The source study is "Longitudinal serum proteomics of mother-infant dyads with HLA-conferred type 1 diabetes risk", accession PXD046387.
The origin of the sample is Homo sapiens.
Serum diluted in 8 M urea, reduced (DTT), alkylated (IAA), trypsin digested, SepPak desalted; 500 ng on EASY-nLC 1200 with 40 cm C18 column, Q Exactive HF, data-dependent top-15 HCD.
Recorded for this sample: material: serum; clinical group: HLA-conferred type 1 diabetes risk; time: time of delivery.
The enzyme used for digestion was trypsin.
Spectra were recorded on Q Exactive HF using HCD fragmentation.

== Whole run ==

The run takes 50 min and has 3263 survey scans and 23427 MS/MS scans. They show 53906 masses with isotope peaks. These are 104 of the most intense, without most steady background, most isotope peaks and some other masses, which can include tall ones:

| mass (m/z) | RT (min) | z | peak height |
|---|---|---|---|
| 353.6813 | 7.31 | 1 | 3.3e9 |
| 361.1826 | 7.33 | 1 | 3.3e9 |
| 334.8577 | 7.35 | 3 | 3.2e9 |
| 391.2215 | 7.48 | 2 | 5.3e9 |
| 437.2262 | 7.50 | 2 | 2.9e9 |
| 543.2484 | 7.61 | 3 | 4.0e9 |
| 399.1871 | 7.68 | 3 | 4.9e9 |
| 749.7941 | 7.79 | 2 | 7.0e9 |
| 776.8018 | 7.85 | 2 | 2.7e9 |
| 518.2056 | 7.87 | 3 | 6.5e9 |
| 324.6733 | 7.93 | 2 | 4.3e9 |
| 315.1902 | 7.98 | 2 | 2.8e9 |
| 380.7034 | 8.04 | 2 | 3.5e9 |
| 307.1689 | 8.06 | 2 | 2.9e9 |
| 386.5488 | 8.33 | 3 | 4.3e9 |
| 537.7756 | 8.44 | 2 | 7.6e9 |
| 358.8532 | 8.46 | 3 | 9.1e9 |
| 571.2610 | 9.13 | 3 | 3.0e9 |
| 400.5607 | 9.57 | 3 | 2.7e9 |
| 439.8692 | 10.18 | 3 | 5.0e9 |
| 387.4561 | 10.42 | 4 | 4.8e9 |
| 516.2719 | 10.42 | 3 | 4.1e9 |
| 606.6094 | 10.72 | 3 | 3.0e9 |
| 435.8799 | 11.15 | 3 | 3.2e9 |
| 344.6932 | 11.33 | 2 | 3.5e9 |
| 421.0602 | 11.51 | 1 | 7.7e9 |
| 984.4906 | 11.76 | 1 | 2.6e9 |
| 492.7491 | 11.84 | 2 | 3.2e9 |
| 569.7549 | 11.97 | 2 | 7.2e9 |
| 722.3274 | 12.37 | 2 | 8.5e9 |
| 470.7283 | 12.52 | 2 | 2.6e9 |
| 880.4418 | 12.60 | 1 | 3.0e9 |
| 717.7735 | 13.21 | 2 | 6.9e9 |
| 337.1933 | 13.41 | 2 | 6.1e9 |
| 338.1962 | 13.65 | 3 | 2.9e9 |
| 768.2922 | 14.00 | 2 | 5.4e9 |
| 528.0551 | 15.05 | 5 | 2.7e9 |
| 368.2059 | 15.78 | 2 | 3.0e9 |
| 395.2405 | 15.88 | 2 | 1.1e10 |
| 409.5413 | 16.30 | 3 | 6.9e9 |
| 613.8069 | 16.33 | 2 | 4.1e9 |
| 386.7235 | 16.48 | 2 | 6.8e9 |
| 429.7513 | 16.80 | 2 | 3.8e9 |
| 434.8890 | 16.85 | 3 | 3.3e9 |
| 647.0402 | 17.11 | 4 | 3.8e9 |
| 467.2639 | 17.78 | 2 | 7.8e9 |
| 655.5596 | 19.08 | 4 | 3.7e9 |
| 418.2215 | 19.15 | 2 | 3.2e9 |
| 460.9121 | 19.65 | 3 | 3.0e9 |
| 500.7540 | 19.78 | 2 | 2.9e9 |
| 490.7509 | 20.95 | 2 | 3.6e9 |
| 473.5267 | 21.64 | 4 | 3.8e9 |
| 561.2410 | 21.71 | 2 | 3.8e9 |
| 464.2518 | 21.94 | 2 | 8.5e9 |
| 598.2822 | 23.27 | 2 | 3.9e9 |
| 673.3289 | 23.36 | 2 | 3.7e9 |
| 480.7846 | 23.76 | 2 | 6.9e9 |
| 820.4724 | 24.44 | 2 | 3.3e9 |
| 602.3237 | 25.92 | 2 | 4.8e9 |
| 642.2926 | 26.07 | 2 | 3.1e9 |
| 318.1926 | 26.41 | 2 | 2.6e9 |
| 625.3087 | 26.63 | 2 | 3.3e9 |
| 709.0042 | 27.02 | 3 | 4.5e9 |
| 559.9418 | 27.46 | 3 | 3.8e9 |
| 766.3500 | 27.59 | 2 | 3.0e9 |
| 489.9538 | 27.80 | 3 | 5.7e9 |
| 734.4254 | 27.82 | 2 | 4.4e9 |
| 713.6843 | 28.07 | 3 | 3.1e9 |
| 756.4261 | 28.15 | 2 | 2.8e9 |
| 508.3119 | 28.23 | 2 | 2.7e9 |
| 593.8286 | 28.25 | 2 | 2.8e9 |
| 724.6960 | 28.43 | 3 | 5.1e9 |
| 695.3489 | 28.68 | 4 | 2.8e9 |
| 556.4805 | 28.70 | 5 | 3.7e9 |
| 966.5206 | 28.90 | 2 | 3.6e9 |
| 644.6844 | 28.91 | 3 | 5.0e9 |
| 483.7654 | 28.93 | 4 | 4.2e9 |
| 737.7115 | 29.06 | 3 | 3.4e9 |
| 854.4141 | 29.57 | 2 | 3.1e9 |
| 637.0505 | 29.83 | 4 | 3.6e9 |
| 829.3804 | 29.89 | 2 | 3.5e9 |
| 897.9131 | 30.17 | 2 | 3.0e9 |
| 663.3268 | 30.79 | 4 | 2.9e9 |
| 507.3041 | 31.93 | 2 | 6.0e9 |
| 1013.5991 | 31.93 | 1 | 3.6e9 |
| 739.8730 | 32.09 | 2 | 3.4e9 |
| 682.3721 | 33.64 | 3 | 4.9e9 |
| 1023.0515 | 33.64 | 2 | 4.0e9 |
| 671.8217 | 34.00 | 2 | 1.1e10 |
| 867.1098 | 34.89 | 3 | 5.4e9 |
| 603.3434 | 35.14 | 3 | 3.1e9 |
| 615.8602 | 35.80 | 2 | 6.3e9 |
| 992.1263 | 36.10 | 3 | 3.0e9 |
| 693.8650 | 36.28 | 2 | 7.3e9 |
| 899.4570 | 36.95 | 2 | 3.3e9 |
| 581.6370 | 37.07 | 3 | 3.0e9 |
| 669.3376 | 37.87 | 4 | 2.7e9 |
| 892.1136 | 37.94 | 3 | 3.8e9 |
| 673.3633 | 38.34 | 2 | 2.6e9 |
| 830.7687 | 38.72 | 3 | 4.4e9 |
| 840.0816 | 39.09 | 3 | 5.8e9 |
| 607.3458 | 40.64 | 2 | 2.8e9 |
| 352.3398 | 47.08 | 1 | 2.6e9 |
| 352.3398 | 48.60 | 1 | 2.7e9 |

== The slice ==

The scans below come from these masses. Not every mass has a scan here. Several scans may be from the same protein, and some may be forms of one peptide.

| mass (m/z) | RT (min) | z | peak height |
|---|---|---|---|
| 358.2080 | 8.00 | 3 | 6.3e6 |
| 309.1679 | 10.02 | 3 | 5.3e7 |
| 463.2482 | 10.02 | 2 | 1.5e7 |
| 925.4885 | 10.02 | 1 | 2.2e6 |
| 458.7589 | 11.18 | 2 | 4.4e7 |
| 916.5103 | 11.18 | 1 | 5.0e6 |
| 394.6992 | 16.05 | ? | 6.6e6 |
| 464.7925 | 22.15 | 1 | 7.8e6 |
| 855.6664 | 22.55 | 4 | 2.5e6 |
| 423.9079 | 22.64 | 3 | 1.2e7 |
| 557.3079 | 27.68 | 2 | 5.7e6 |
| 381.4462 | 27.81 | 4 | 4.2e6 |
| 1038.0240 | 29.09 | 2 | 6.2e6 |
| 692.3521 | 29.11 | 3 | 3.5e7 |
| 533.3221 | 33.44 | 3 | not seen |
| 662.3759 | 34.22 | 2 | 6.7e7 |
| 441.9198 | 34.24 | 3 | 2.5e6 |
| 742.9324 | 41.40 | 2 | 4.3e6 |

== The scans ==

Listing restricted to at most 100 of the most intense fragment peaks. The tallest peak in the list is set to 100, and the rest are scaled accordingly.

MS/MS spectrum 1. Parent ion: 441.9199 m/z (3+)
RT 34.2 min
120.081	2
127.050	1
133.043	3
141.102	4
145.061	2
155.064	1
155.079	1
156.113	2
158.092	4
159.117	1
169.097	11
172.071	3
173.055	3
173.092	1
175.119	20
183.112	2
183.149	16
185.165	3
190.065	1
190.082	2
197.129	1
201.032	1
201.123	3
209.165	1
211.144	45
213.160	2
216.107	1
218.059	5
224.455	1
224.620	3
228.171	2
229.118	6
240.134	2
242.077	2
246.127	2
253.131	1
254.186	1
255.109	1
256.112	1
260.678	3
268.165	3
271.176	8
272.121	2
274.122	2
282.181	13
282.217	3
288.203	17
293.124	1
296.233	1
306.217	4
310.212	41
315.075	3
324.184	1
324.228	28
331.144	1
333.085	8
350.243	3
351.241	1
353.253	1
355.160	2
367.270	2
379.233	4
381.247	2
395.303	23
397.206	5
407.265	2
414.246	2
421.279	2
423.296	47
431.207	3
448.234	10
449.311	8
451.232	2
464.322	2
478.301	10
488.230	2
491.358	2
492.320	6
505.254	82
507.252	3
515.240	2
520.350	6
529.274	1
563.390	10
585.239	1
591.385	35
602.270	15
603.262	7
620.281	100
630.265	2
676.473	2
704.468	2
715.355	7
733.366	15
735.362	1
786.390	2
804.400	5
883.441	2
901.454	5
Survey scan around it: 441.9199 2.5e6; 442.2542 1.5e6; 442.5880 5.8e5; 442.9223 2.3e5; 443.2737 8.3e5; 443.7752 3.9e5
Best match: LPLVPALDGC(cam)LR
Match probability: 99%
From: Sex hormone-binding globulin (SHBG, P04278)
Assigned peaks:
* 620.281 = y5
* 505.254 = y4
* 423.296 = b4
* 211.144 = b2
* 310.212 = internal-PLV
* 591.385 = b6
* 324.228 = b3
* 395.303 = a4
* 175.119 = y1
* 288.203 = y2
* 183.149 = a2
* 602.270 = y5-H2O
* 733.366 = y6
* 282.181 = internal-PAL
* 169.097 = internal-PA
* 563.390 = a6
* 448.234 = y3
* 478.301 = internal-PLVPA
* 271.176 = y2-NH3
* 333.085 = internal-DGC(cam)
* 715.355 = y6-H2O
* 229.118 = internal-LD
* 520.350 = b5
* 218.059 = internal-GC(cam)
* 397.206 = internal-PALD
* 901.454 = y8
* 804.400 = y7
* 158.092 = y1-NH3
* 141.102 = internal-PA-CO
* 306.217 = b3-H2O
* 185.165 = internal-LV-CO
* 201.123 = internal-LD-CO
* 133.043 = immonium C(cam)
* 268.165 = internal-VPA
* 173.055 = internal-DG
* 431.207 = y3-NH3
* 224.620 = y3++
* 246.127 = internal-C(cam)L-CO
* 488.230 = y4-NH3
* 213.160 = internal-LV
* 407.265 = internal-PLVP
* 883.441 = y8-H2O
* 704.468 = b7
* 786.390 = y7-H2O
* 381.247 = internal-LVPA
* 274.122 = internal-C(cam)L
* 676.473 = a7
* 451.232 = y8++
* 145.061 = internal-DG-CO
* 216.107 = y3-NH3++
* 331.144 = internal-GC(cam)L
* 253.131 = y4++
* 190.065 = internal-GC(cam)-CO
* 197.129 = internal-VP
* 296.233 = a3

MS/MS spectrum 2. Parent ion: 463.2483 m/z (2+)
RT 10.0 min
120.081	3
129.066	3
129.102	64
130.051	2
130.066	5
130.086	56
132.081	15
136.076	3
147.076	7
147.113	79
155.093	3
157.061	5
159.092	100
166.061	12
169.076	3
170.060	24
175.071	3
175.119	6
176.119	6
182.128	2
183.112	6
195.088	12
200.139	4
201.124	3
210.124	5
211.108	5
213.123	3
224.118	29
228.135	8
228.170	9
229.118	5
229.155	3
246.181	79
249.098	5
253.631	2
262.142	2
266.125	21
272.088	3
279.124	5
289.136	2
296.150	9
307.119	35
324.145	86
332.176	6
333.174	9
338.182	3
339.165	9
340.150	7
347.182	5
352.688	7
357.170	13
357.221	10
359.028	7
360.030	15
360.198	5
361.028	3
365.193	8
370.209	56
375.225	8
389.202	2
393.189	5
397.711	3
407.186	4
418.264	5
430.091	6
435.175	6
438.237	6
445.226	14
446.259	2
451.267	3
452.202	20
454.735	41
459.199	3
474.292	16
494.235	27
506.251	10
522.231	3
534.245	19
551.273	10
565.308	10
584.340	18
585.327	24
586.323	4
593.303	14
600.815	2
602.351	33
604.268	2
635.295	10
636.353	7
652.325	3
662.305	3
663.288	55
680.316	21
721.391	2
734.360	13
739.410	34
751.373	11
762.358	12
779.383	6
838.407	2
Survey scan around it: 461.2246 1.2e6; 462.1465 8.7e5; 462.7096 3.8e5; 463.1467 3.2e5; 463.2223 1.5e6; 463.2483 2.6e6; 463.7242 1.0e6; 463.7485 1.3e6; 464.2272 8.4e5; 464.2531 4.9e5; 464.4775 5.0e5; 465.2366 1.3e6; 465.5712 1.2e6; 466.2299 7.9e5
Best match: WHQVEVK
Match probability: 99%
From: Sex hormone-binding globulin (SHBG, P04278)
Assigned peaks:
* 159.092 = immonium W
* 324.145 = b2
* 147.113 = y1
* 246.181 = y2
* 129.102 = y1-H2O
* 130.086 = y1-NH3
* 370.209 = y6++
* 663.288 = b5-NH3
* 454.735 = p-NH3++
* 739.410 = y6
* 602.351 = y5
* 494.235 = internal-HQVE
* 585.327 = y5-NH3
* 266.125 = internal-HQ
* 680.316 = b5
* 452.202 = b3
* 534.245 = b4-NH3
* 584.340 = y5-H2O
* 474.292 = y4
* 762.358 = b6-NH3
* 551.273 = b4
* 296.150 = a2
* 228.170 = y2-H2O
* 375.225 = y3
* 365.193 = internal-HQV
* 228.135 = internal-QV
* 435.175 = b3-NH3
* 779.383 = b6
* 229.118 = internal-VE
* 211.108 = internal-VE-H2O
* 200.139 = internal-QV-CO
* 662.305 = b5-H2O
* 652.325 = a5
* 229.155 = y2-NH3
* 201.124 = internal-VE-CO
Probable second peptide in the scan: SSDANLYR (2+, m/z 463.22): b2 175.071, y1 175.119, y2 338.182, y3 451.267, y4 565.308, y6 751.373, y7 838.407

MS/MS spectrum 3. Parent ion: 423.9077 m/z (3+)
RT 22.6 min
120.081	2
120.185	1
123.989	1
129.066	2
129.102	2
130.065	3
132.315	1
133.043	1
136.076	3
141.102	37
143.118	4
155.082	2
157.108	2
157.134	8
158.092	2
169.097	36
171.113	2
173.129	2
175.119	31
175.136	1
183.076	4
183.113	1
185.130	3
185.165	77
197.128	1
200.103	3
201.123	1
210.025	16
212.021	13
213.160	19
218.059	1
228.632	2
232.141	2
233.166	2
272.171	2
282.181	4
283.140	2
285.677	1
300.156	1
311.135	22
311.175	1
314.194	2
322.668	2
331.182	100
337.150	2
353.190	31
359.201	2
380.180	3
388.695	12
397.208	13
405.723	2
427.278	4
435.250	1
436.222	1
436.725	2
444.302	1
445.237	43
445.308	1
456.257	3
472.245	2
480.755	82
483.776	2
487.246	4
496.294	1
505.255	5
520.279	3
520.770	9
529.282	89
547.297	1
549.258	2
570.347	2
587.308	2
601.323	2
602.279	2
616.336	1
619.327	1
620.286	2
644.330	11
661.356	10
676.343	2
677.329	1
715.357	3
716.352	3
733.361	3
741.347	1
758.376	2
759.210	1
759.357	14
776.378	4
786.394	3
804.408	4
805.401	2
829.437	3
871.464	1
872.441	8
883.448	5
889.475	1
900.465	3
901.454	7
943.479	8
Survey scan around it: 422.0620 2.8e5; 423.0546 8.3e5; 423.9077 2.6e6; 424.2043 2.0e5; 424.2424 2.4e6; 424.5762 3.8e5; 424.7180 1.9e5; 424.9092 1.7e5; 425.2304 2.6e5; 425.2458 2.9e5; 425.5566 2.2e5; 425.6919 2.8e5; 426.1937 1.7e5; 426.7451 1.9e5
Best match: LVPALDGC(cam)LRR
Match probability: 99%
From: Sex hormone-binding globulin (SHBG, P04278)
Assigned peaks:
* 331.182 = y5++
* 529.282 = y9++
* 480.755 = y8++
* 185.165 = a2
* 445.237 = y7++
* 141.102 = internal-PA-CO
* 169.097 = internal-PA
* 353.190 = y9+++
* 175.119 = y1
* 213.160 = b2
* 759.357 = y6-NH3
* 397.208 = internal-PALD
* 388.695 = y6++
* 644.330 = y5-NH3
* 661.356 = y5
* 520.770 = y9-NH3++
* 157.134 = internal-AL-CO
* 943.479 = y8-NH3
* 872.441 = y7-NH3
* 282.181 = internal-PAL
* 427.278 = y3-NH3
* 487.246 = internal-GC(cam)LR
* 776.378 = y6
* 185.130 = internal-AL
* 520.279 = y9-H2O++
* 380.180 = y6-NH3++
* 314.194 = y2-NH3
* 472.245 = y8-NH3++
* 158.092 = y1-NH3
* 157.108 = y1-H2O
* 587.308 = y4-NH3
* 436.725 = y7-NH3++
* 758.376 = y6-H2O
* 322.668 = y5-NH3++
* 218.059 = internal-GC(cam)
* 444.302 = y3
* 133.043 = immonium C(cam)
* 197.128 = internal-VP
* 300.156 = internal-ALD
* 871.464 = y7-H2O

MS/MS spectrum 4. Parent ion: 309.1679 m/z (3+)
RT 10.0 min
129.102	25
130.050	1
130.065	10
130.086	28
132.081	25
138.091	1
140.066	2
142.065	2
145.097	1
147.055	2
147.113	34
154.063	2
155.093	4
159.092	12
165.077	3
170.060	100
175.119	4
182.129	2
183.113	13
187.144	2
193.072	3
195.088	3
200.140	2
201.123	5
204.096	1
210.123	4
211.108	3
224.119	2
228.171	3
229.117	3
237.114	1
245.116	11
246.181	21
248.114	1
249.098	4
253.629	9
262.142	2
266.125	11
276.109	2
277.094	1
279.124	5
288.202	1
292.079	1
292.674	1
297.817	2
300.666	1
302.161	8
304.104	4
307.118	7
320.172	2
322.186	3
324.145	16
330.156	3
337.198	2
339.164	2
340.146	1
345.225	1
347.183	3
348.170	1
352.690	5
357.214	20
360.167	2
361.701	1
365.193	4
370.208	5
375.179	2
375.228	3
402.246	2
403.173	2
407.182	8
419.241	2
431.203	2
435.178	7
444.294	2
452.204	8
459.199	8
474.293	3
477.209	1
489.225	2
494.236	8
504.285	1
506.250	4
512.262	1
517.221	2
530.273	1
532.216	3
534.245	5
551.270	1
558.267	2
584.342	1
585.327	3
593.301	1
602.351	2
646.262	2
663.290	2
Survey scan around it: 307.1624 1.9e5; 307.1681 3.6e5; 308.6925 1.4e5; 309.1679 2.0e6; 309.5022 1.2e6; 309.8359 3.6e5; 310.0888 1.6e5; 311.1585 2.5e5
Same neutral mass as scan 2, at another charge and at about the same time. The peaks in common include that scan's b3, b4, y1, y2, y3, y4, y5 and y6++.
Best match: WHQVEVK
Match probability: 99%
From: Sex hormone-binding globulin (SHBG, P04278)
Assigned peaks:
* 147.113 = y1
* 130.086 = y1-NH3
* 129.102 = y1-H2O
* 246.181 = y2
* 357.214 = y3-H2O
* 324.145 = b2
* 159.092 = immonium W
* 494.236 = internal-HQVE
* 452.204 = b3
* 435.178 = b3-NH3
* 370.208 = y6++
* 534.245 = b4-NH3
* 365.193 = internal-HQV
* 375.228 = y3
* 228.171 = y2-H2O
* 474.293 = y4
* 585.327 = y5-NH3
* 602.351 = y5
* 663.290 = b5-NH3
* 551.270 = b4
* 584.342 = y5-H2O
* 292.674 = y5-H2O++

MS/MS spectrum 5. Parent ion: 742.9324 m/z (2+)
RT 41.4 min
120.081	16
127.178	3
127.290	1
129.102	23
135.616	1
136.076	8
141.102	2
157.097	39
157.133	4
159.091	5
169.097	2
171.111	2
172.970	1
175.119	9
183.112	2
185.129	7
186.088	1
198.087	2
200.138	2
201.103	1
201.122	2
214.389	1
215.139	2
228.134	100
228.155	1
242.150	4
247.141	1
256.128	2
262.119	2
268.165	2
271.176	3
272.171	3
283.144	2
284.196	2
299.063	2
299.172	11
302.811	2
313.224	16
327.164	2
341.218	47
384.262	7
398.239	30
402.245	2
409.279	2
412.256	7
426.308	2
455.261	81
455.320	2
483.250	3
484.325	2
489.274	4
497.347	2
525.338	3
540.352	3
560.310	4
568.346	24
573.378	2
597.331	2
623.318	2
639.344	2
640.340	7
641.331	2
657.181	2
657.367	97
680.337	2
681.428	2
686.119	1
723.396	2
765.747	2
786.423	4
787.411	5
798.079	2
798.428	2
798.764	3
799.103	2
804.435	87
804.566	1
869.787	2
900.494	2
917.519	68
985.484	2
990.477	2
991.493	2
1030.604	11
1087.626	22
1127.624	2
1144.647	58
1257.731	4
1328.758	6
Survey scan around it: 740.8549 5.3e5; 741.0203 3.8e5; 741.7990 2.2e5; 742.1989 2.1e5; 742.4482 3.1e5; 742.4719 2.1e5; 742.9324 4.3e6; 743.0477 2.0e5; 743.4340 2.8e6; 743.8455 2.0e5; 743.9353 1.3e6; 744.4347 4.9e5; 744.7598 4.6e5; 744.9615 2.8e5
Best match: (carb)-IALGGLLFPASNLR
Match probability: 90%
From: Sex hormone-binding globulin (SHBG, P04278)
Assigned peaks:
* 228.134 = b2
* 657.367 = y6
* 804.435 = y7
* 455.261 = b5
* 917.519 = y8
* 1144.647 = y11
* 341.218 = b3
* 157.097 = b1
* 398.239 = b4
* 568.346 = b6
* 129.102 = a1
* 1087.626 = y10
* 313.224 = a3
* 120.081 = immonium F
* 1030.604 = y9
* 299.172 = internal-ALGG
* 175.119 = y1
* 640.340 = y6-NH3
* 185.129 = internal-AL
* 1328.758 = y13
* 787.411 = y7-NH3
* 157.133 = internal-AL-CO
* 242.150 = internal-ALG
* 1257.731 = y12
* 489.274 = y4
* 560.310 = y5
* 786.423 = y7-H2O
* 540.352 = a6
* 271.176 = y2-NH3
* 900.494 = y8-NH3
* 200.138 = a2
* 141.102 = internal-PA-CO
* 402.245 = y3
* 681.428 = b7
* 1127.624 = y11-NH3
* 284.196 = internal-GLL
* 256.128 = internal-PAS
* 171.111 = internal-LG
* 169.097 = internal-PA

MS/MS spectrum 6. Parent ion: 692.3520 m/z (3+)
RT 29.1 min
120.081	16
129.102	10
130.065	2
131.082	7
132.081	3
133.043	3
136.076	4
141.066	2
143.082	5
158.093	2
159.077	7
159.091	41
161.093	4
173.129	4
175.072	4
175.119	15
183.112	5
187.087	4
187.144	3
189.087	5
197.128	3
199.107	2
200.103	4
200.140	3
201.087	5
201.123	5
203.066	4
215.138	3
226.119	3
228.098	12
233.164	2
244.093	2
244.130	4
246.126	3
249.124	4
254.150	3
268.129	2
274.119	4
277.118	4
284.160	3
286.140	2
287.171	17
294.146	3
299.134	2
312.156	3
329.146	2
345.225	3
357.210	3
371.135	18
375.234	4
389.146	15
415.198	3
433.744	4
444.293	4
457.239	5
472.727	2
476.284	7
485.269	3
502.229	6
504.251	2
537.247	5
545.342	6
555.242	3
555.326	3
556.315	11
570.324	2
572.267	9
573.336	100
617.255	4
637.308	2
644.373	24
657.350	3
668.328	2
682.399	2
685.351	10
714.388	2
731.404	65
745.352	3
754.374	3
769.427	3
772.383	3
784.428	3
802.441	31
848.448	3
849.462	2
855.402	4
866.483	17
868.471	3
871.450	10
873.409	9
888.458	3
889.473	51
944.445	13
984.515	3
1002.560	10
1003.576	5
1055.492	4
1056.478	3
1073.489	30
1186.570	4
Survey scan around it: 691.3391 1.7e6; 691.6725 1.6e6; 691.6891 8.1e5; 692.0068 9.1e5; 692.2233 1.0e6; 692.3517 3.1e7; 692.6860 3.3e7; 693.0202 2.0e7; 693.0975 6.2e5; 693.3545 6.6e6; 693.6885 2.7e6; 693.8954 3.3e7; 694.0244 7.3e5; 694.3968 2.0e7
Best match: DSWLDKQAEISASAPTSLR
Match probability: 99%
From: Sex hormone-binding globulin (SHBG, P04278)
Assigned peaks:
* 573.336 = y5
* 731.404 = y7
* 889.473 = y9
* 159.091 = immonium W
* 802.441 = y8
* 1073.489 = b9
* 644.373 = y6
* 371.135 = b3-H2O
* 287.171 = y5++
* 175.119 = y1
* 389.146 = b3
* 944.445 = b8
* 556.315 = y5-NH3
* 1002.560 = y10
* 873.409 = b7
* 159.077 = internal-SA
* 131.082 = internal-SA-CO
* 476.284 = y4
* 502.229 = b4
* 183.112 = internal-IS-H2O
* 201.087 = internal-AE
* 201.123 = internal-IS
* 457.239 = internal-KQAE
* 189.087 = internal-TS
* 537.247 = b9++
* 175.072 = a2
* 375.234 = y3
* 274.119 = internal-SW
* 161.093 = internal-TS-CO
* 200.103 = internal-QA
* 855.402 = b7-H2O
* 244.130 = internal-DK
* 203.066 = b2
* 173.129 = internal-IS-CO
* 617.255 = b5
* 1186.570 = b10
* 784.428 = y8-H2O
* 555.326 = y5-H2O
* 745.352 = b6
* 415.198 = internal-WLD
* 485.269 = internal-LDKQ
* 199.107 = internal-PT
* 141.066 = internal-SA-H2O
* 158.093 = y1-NH3
* 472.727 = b8++
* 286.140 = internal-PTS
* 637.308 = b11++
* 268.129 = internal-PTS-H2O
* 329.146 = internal-QAE

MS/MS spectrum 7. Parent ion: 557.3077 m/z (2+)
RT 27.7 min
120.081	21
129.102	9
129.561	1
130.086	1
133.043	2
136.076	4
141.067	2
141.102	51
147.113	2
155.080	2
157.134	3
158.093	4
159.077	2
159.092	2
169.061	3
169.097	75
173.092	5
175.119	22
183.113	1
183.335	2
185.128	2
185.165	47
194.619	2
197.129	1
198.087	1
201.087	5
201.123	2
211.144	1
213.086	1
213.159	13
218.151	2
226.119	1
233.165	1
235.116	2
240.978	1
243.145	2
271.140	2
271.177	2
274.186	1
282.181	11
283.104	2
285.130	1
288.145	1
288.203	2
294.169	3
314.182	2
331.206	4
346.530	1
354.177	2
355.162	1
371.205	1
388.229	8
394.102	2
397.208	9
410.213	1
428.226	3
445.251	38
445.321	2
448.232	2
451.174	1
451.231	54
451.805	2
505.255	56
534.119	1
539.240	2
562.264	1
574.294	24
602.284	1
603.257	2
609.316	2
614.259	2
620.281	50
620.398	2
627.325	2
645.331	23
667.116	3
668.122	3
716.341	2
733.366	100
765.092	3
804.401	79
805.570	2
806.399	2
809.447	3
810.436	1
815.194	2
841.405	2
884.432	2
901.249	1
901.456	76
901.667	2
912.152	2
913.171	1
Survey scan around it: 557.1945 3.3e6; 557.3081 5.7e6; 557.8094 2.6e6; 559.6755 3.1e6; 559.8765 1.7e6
Against scan 3, the neutral mass is about 156.10 Da lighter. The peaks in common include scan 3's b2 and y1. Moved by the same mass, divided by the ion's charge: that scan's y3 to 288.203 (y2 here), y5 to 505.255 (y4 here), y6 to 620.281 (y5 here), y9++ to 451.231 (y8++ here).
Best match: LVPALDGC(cam)LR
Match probability: 99%
From: Sex hormone-binding globulin (SHBG, P04278)
Assigned peaks:
* 733.366 = y6
* 804.401 = y7
* 901.456 = y8
* 169.097 = internal-PA
* 505.255 = y4
* 451.231 = y8++
* 141.102 = internal-PA-CO
* 620.281 = y5
* 185.165 = a2
* 175.119 = y1
* 213.159 = b2
* 282.181 = internal-PAL
* 397.208 = internal-PALD
* 158.093 = y1-NH3
* 157.134 = internal-AL-CO
* 288.203 = y2
* 448.232 = y3
* 614.259 = internal-PALDGC(cam)
* 603.257 = y5-NH3
* 133.043 = immonium C(cam)
* 716.341 = y6-NH3
* 185.128 = internal-AL
* 884.432 = y8-NH3
* 271.177 = y2-NH3
* 197.129 = internal-VP

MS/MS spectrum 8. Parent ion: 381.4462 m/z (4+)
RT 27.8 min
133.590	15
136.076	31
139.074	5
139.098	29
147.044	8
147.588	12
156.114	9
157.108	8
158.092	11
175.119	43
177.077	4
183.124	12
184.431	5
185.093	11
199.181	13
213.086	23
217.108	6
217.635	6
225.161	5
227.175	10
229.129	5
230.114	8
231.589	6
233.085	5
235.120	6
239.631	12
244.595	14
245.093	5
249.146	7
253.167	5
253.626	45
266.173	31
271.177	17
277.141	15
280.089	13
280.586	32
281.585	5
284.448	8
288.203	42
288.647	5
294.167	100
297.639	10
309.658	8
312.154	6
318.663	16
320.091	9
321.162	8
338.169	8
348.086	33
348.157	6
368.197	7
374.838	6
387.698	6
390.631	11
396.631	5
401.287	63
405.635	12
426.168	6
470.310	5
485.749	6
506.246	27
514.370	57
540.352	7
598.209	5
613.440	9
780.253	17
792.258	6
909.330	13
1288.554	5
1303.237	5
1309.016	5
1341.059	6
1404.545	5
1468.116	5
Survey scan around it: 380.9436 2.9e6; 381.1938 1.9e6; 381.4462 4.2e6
Best match: NFMLDSN(deam)GELLIR
Match probability: 80%
From: Contactin-1 (CNTN1, Q12860), if the peptide is right
Assigned peaks:
* 401.287 = y3
* 514.370 = y4
* 175.119 = y1
* 288.203 = y2
* 506.246 = b4
* 271.177 = y2-NH3
* 158.092 = y1-NH3
* 157.108 = y1-H2O
* 245.093 = b2-NH3

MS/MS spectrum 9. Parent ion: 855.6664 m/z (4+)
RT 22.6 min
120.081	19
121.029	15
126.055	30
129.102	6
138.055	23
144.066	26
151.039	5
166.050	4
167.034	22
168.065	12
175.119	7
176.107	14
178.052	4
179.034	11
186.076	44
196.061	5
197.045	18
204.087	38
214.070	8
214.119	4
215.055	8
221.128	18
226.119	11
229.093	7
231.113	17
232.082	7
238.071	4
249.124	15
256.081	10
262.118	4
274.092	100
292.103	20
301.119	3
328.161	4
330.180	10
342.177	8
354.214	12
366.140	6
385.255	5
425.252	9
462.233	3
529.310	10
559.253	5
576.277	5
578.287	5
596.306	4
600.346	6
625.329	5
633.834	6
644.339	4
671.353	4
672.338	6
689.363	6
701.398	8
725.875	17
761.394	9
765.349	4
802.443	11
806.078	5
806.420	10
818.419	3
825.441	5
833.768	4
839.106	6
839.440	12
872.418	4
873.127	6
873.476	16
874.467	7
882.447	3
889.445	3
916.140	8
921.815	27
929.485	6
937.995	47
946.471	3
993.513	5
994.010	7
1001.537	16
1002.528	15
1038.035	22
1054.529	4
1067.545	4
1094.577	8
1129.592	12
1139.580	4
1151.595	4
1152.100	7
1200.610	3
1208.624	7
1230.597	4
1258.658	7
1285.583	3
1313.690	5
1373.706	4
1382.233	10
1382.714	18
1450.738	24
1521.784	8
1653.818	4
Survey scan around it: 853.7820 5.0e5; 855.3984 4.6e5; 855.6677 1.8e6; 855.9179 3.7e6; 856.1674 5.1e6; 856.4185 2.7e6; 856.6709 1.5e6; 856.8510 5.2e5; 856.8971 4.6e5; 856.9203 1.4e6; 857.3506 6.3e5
Best match: FTVNNLAEPQKAPSHQQATTAGSPLR with O-linked sugar of composition HexNAc1Hex1NeuAc1 (+656.228 Da); the site is not settled
Match probability: 90%
From: Coagulation factor V (F5, P12259)
Assigned peaks:
* 274.092 = oxonium NeuAc-H2O
* 937.995 = y18++
* 186.076 = oxonium HexNAc-H2O
* 204.087 = oxonium HexNAc
* 921.815 = Y0+++
* 144.066 = oxonium HexNAc fragment
* 1450.738 = y14
* 138.055 = oxonium HexNAc fragment
* 1038.035 = y20++
* 292.103 = oxonium NeuAc
* 120.081 = immonium F
* 221.128 = a2
* 725.875 = y14++
* 231.113 = b2-H2O
* 873.476 = y9
* 1001.537 = y10
* 249.124 = b2
* 1002.528 = y19++
* 839.440 = y24+++ M+1
* 1129.592 = y11
* 354.214 = internal-PQK
* 168.065 = oxonium HexNAc-2H2O
* 802.443 = y8
* 226.119 = internal-PQ
* 806.420 = y23+++ M+1
* 529.310 = y5
* 330.180 = b3-H2O
* 425.252 = internal-PQKA
* 761.394 = y15++
* 342.177 = internal-NNL
* 701.398 = y7
* 1521.784 = y15
* 1094.577 = y21++
* 229.093 = internal-NN
* 994.010 = y19-NH3++
* 175.119 = y1
* 1208.624 = y23++
* 1152.100 = y22++ M+1
* 839.106 = y24+++
* 633.834 = y12++
* 689.363 = b6
* 672.338 = b6-NH3
* 600.346 = y6
* 929.485 = y18-NH3++
* 366.140 = oxonium HexHexNAc
* 993.513 = y19-H2O++
* 559.253 = b5-NH3
* 385.255 = y3
* 825.441 = y16++
* 806.078 = y23+++
* 1313.690 = b12
* 576.277 = b5
* 328.161 = internal-VNN
* 1151.595 = y22++
* 872.418 = b8-NH3
* 214.119 = internal-VN
* 671.353 = b6-H2O
* 462.233 = b4
* 889.445 = b8

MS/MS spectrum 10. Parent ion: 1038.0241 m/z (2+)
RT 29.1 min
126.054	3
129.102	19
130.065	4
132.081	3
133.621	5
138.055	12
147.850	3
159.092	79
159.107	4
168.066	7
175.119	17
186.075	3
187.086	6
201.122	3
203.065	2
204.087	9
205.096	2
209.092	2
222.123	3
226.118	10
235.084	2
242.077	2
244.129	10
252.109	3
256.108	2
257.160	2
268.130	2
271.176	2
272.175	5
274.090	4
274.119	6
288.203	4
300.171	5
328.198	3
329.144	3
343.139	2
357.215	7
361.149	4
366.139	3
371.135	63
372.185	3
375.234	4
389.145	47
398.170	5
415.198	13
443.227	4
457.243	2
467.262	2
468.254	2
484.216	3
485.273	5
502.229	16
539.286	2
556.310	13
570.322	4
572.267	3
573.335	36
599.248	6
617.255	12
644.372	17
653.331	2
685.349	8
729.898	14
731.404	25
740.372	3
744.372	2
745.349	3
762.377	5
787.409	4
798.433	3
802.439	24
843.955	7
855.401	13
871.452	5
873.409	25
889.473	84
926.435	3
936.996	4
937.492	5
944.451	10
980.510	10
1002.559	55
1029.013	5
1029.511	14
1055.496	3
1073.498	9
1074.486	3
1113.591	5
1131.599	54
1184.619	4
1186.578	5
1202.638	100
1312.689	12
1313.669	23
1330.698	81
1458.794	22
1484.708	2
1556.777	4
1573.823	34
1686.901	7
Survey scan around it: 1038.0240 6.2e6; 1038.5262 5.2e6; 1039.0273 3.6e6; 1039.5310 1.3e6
The same neutral mass as scan 6, at another charge and at about the same time. Shared peaks include that scan's y1, y3, y5, y6, y7, y8, y9 and y10.
Best match: DSWLDKQAEISASAPTSLR
Match probability: 99%
From: Sex hormone-binding globulin (SHBG, P04278)
Assigned peaks:
* 1202.638 = y12
* 889.473 = y9
* 1330.698 = y13
* 159.092 = immonium W
* 371.135 = b3-H2O
* 1002.559 = y10
* 1131.599 = y11
* 389.145 = b3
* 573.335 = y5
* 1573.823 = y15
* 873.409 = b7
* 731.404 = y7
* 802.439 = y8
* 1313.669 = y13-NH3
* 1458.794 = y14
* 644.372 = y6
* 175.119 = y1
* 502.229 = b4
* 1029.511 = p-NH3++
* 729.898 = y14++
* 415.198 = internal-WLD
* 855.401 = b7-H2O
* 556.310 = y5-NH3
* 1312.689 = y13-H2O
* 617.255 = b5
* 980.510 = y18++
* 244.129 = internal-DK
* 944.451 = b8
* 1073.498 = b9
* 1686.901 = y16
* 843.955 = y16++
* 357.215 = internal-LDK
* 599.248 = b5-H2O
* 274.119 = internal-SW
* 1113.591 = y11-H2O
* 1029.013 = p-H2O++
* 485.273 = internal-LDKQ
* 937.492 = y17++ M+1
* 272.175 = internal-WL-CO
* 300.171 = internal-WL
* 1186.578 = b10
* 361.149 = a3
* 288.203 = y2
* 375.234 = y3
* 936.996 = y17++
* 1184.619 = y12-H2O
* 443.227 = internal-DKQA
* 787.409 = y15++
* 484.216 = b4-H2O
* 372.185 = internal-DKQ
* 329.144 = internal-QAE
* 745.349 = b6
* 328.198 = internal-KQA
* 926.435 = b8-H2O
* 201.122 = internal-IS
* 1484.708 = b14-H2O
* 457.243 = internal-KQAE
* 257.160 = internal-KQ
* 203.065 = b2
* 271.176 = y2-NH3
* 256.108 = internal-SW-H2O

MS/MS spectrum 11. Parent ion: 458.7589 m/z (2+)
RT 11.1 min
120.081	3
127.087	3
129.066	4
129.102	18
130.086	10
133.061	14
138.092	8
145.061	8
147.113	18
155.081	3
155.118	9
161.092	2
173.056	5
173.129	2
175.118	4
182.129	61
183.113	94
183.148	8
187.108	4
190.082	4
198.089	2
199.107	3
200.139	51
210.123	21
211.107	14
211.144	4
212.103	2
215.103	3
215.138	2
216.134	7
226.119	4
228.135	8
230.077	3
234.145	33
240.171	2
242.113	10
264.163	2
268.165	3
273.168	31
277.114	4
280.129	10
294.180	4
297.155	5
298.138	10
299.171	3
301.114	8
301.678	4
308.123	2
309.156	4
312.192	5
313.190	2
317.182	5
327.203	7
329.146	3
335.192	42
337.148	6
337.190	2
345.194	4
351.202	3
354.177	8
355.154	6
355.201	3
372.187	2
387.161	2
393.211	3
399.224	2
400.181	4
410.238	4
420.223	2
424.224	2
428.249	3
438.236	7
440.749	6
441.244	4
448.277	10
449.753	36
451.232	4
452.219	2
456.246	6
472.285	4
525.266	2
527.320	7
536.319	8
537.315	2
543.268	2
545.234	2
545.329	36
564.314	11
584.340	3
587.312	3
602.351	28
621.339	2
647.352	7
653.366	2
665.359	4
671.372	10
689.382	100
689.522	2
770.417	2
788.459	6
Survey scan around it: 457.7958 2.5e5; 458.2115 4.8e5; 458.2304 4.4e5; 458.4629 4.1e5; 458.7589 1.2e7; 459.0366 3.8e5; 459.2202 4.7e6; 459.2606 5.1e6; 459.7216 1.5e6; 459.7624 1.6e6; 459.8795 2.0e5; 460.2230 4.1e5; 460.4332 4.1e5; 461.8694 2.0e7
Best match: QVSGPLTSK
Match probability: 99%
From: Sex hormone-binding globulin (SHBG, P04278)
Assigned peaks:
* 689.382 = y7
* 200.139 = a2
* 335.192 = y3
* 545.329 = y5
* 449.753 = p-H2O++
* 234.145 = y2
* 273.168 = y5++
* 602.351 = y6
* 210.123 = b2-H2O
* 129.102 = y1-H2O
* 147.113 = y1
* 211.107 = b2-NH3
* 564.314 = b6-H2O
* 448.277 = y4
* 298.138 = b3-NH3
* 130.086 = y1-NH3
* 242.113 = internal-SGP
* 671.372 = y7-H2O
* 228.135 = b2
* 145.061 = internal-SG
* 183.148 = internal-PL-CO
* 354.177 = b4-H2O
* 216.134 = y2-H2O
* 527.320 = y5-H2O
* 297.155 = b3-H2O
* 312.192 = internal-PLT
* 317.182 = y3-H2O
* 301.678 = y6++
* 294.180 = internal-PLT-H2O
* 451.232 = b5-H2O
* 345.194 = y7++
* 211.144 = internal-PL
* 665.359 = b7-H2O
* 187.108 = internal-VS
* 155.081 = internal-GP
* 584.340 = y6-H2O
* 268.165 = internal-GPL
* 127.087 = internal-GP-CO
* 215.138 = internal-LT
* 399.224 = internal-PLTS
* 264.163 = y5-H2O++
* 372.187 = b4

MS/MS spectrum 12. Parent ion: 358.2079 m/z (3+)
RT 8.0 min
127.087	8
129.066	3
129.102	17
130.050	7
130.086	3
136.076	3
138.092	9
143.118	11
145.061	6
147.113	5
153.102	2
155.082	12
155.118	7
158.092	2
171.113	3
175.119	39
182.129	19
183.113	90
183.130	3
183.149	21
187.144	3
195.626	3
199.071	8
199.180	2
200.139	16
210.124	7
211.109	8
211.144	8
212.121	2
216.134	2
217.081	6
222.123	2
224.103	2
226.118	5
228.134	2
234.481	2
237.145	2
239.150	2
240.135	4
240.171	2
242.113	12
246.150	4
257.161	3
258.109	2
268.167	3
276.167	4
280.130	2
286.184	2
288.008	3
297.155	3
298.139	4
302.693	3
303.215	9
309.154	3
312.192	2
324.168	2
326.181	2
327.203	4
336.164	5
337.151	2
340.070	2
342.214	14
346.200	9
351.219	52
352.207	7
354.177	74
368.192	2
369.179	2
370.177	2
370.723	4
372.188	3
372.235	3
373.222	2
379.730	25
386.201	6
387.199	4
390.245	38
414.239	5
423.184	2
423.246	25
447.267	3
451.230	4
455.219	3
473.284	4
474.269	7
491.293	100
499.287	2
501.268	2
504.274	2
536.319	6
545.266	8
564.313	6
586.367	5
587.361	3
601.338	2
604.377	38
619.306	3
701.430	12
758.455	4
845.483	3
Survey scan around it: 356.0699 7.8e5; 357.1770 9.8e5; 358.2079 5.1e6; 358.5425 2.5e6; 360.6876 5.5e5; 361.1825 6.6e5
Against scan 11, this peptide measures about 156.10 Da heavier. Recurring here: that scan's b2 and b4. Moved by the same mass: that scan's y1 to 303.215 (y2 here), y2 to 390.245 (y3 here), y3 to 491.293 (y4 here), y4 to 604.377 (y5 here), y5 to 701.430 (y6 here).
Best match: QVSGPLTSKR
Match probability: 99%
From: Sex hormone-binding globulin (SHBG, P04278)
Assigned peaks:
* 491.293 = y4
* 354.177 = b4-H2O
* 351.219 = y6++
* 175.119 = y1
* 390.245 = y3
* 604.377 = y5
* 423.246 = y8++
* 379.730 = y7++
* 183.149 = internal-PL-CO
* 200.139 = a2
* 342.214 = y6-H2O++
* 155.082 = internal-GP
* 701.430 = y6
* 242.113 = internal-SGP
* 303.215 = y2
* 127.087 = internal-GP-CO
* 211.144 = internal-PL
* 211.109 = b2-NH3
* 352.207 = p-H2O+++
* 210.124 = b2-H2O
* 474.269 = y4-NH3
* 145.061 = internal-SG
* 564.313 = b6-H2O
* 414.239 = y8-H2O++
* 586.367 = y5-H2O
* 370.723 = y7-H2O++
* 473.284 = y4-H2O
* 246.150 = y4++
* 758.455 = y7
* 298.139 = b3-NH3
* 451.230 = b5-H2O
* 372.188 = b4
* 302.693 = y5++
* 845.483 = y8
* 297.155 = b3-H2O
* 268.167 = internal-GPL
* 195.626 = y3++
* 372.235 = y3-H2O
* 216.134 = internal-SK
* 158.092 = y1-NH3
* 224.103 = internal-SGP-H2O
* 312.192 = internal-PLT
* 237.145 = y4-H2O++
* 228.134 = b2
* 286.184 = y2-NH3
* 373.222 = y3-NH3

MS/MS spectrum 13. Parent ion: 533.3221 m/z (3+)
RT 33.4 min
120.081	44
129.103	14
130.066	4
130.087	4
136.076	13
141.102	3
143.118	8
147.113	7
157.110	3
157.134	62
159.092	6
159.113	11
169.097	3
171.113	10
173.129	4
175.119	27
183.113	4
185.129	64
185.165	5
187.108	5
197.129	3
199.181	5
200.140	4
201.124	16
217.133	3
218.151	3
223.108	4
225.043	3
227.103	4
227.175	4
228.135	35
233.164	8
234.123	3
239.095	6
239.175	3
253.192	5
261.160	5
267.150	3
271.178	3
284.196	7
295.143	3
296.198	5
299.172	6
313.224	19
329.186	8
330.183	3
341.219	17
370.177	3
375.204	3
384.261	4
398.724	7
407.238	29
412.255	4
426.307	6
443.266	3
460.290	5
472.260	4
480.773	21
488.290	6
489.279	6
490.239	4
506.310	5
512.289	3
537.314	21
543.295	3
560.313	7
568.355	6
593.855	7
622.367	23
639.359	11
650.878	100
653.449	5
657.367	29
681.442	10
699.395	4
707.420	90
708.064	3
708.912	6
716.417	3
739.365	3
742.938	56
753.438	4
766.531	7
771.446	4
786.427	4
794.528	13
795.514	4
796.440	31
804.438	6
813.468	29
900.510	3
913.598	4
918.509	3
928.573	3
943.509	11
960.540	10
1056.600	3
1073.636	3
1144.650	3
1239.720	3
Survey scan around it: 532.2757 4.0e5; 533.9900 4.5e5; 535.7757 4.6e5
Best match: unidentified

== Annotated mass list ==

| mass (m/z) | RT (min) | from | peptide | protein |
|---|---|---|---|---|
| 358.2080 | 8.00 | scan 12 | QVSGPLTSKR | SHBG |
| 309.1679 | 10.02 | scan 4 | WHQVEVK | SHBG |
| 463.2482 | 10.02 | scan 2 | WHQVEVK | SHBG |
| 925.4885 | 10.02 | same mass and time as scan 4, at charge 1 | WHQVEVK | SHBG |
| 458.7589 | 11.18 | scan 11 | QVSGPLTSK | SHBG |
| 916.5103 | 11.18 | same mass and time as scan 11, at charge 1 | QVSGPLTSK | SHBG |
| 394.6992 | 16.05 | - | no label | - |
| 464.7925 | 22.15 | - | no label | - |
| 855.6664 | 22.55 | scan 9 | FTVNNLAEPQKAPSHQQATTAGSPLR + O-linked sugar of composition HexNAc1Hex1NeuAc1 (+656.228 Da) (site open) | F5 |
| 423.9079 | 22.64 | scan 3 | LVPALDGC(cam)LRR | SHBG |
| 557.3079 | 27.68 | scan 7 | LVPALDGC(cam)LR | SHBG |
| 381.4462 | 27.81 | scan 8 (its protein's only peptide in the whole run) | NFMLDSN(deam)GELLIR (uncertain) | CNTN1, if the peptide is right (rests on one peptide) |
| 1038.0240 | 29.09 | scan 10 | DSWLDKQAEISASAPTSLR | SHBG |
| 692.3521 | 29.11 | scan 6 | DSWLDKQAEISASAPTSLR | SHBG |
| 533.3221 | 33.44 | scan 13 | no label | - |
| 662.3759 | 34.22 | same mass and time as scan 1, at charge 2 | LPLVPALDGC(cam)LR | SHBG |
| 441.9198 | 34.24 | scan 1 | LPLVPALDGC(cam)LR | SHBG |
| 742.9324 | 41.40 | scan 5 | (carb)-IALGGLLFPASNLR | SHBG |

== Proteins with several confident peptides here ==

- Scans 1, 2, 3, 4, 5, 6, 7, 10, 11 and 12: 8 peptides of Sex hormone-binding globulin (SHBG, P04278). These scans cover residues 129-135, 155-164 and 170-215 of its 402 residues.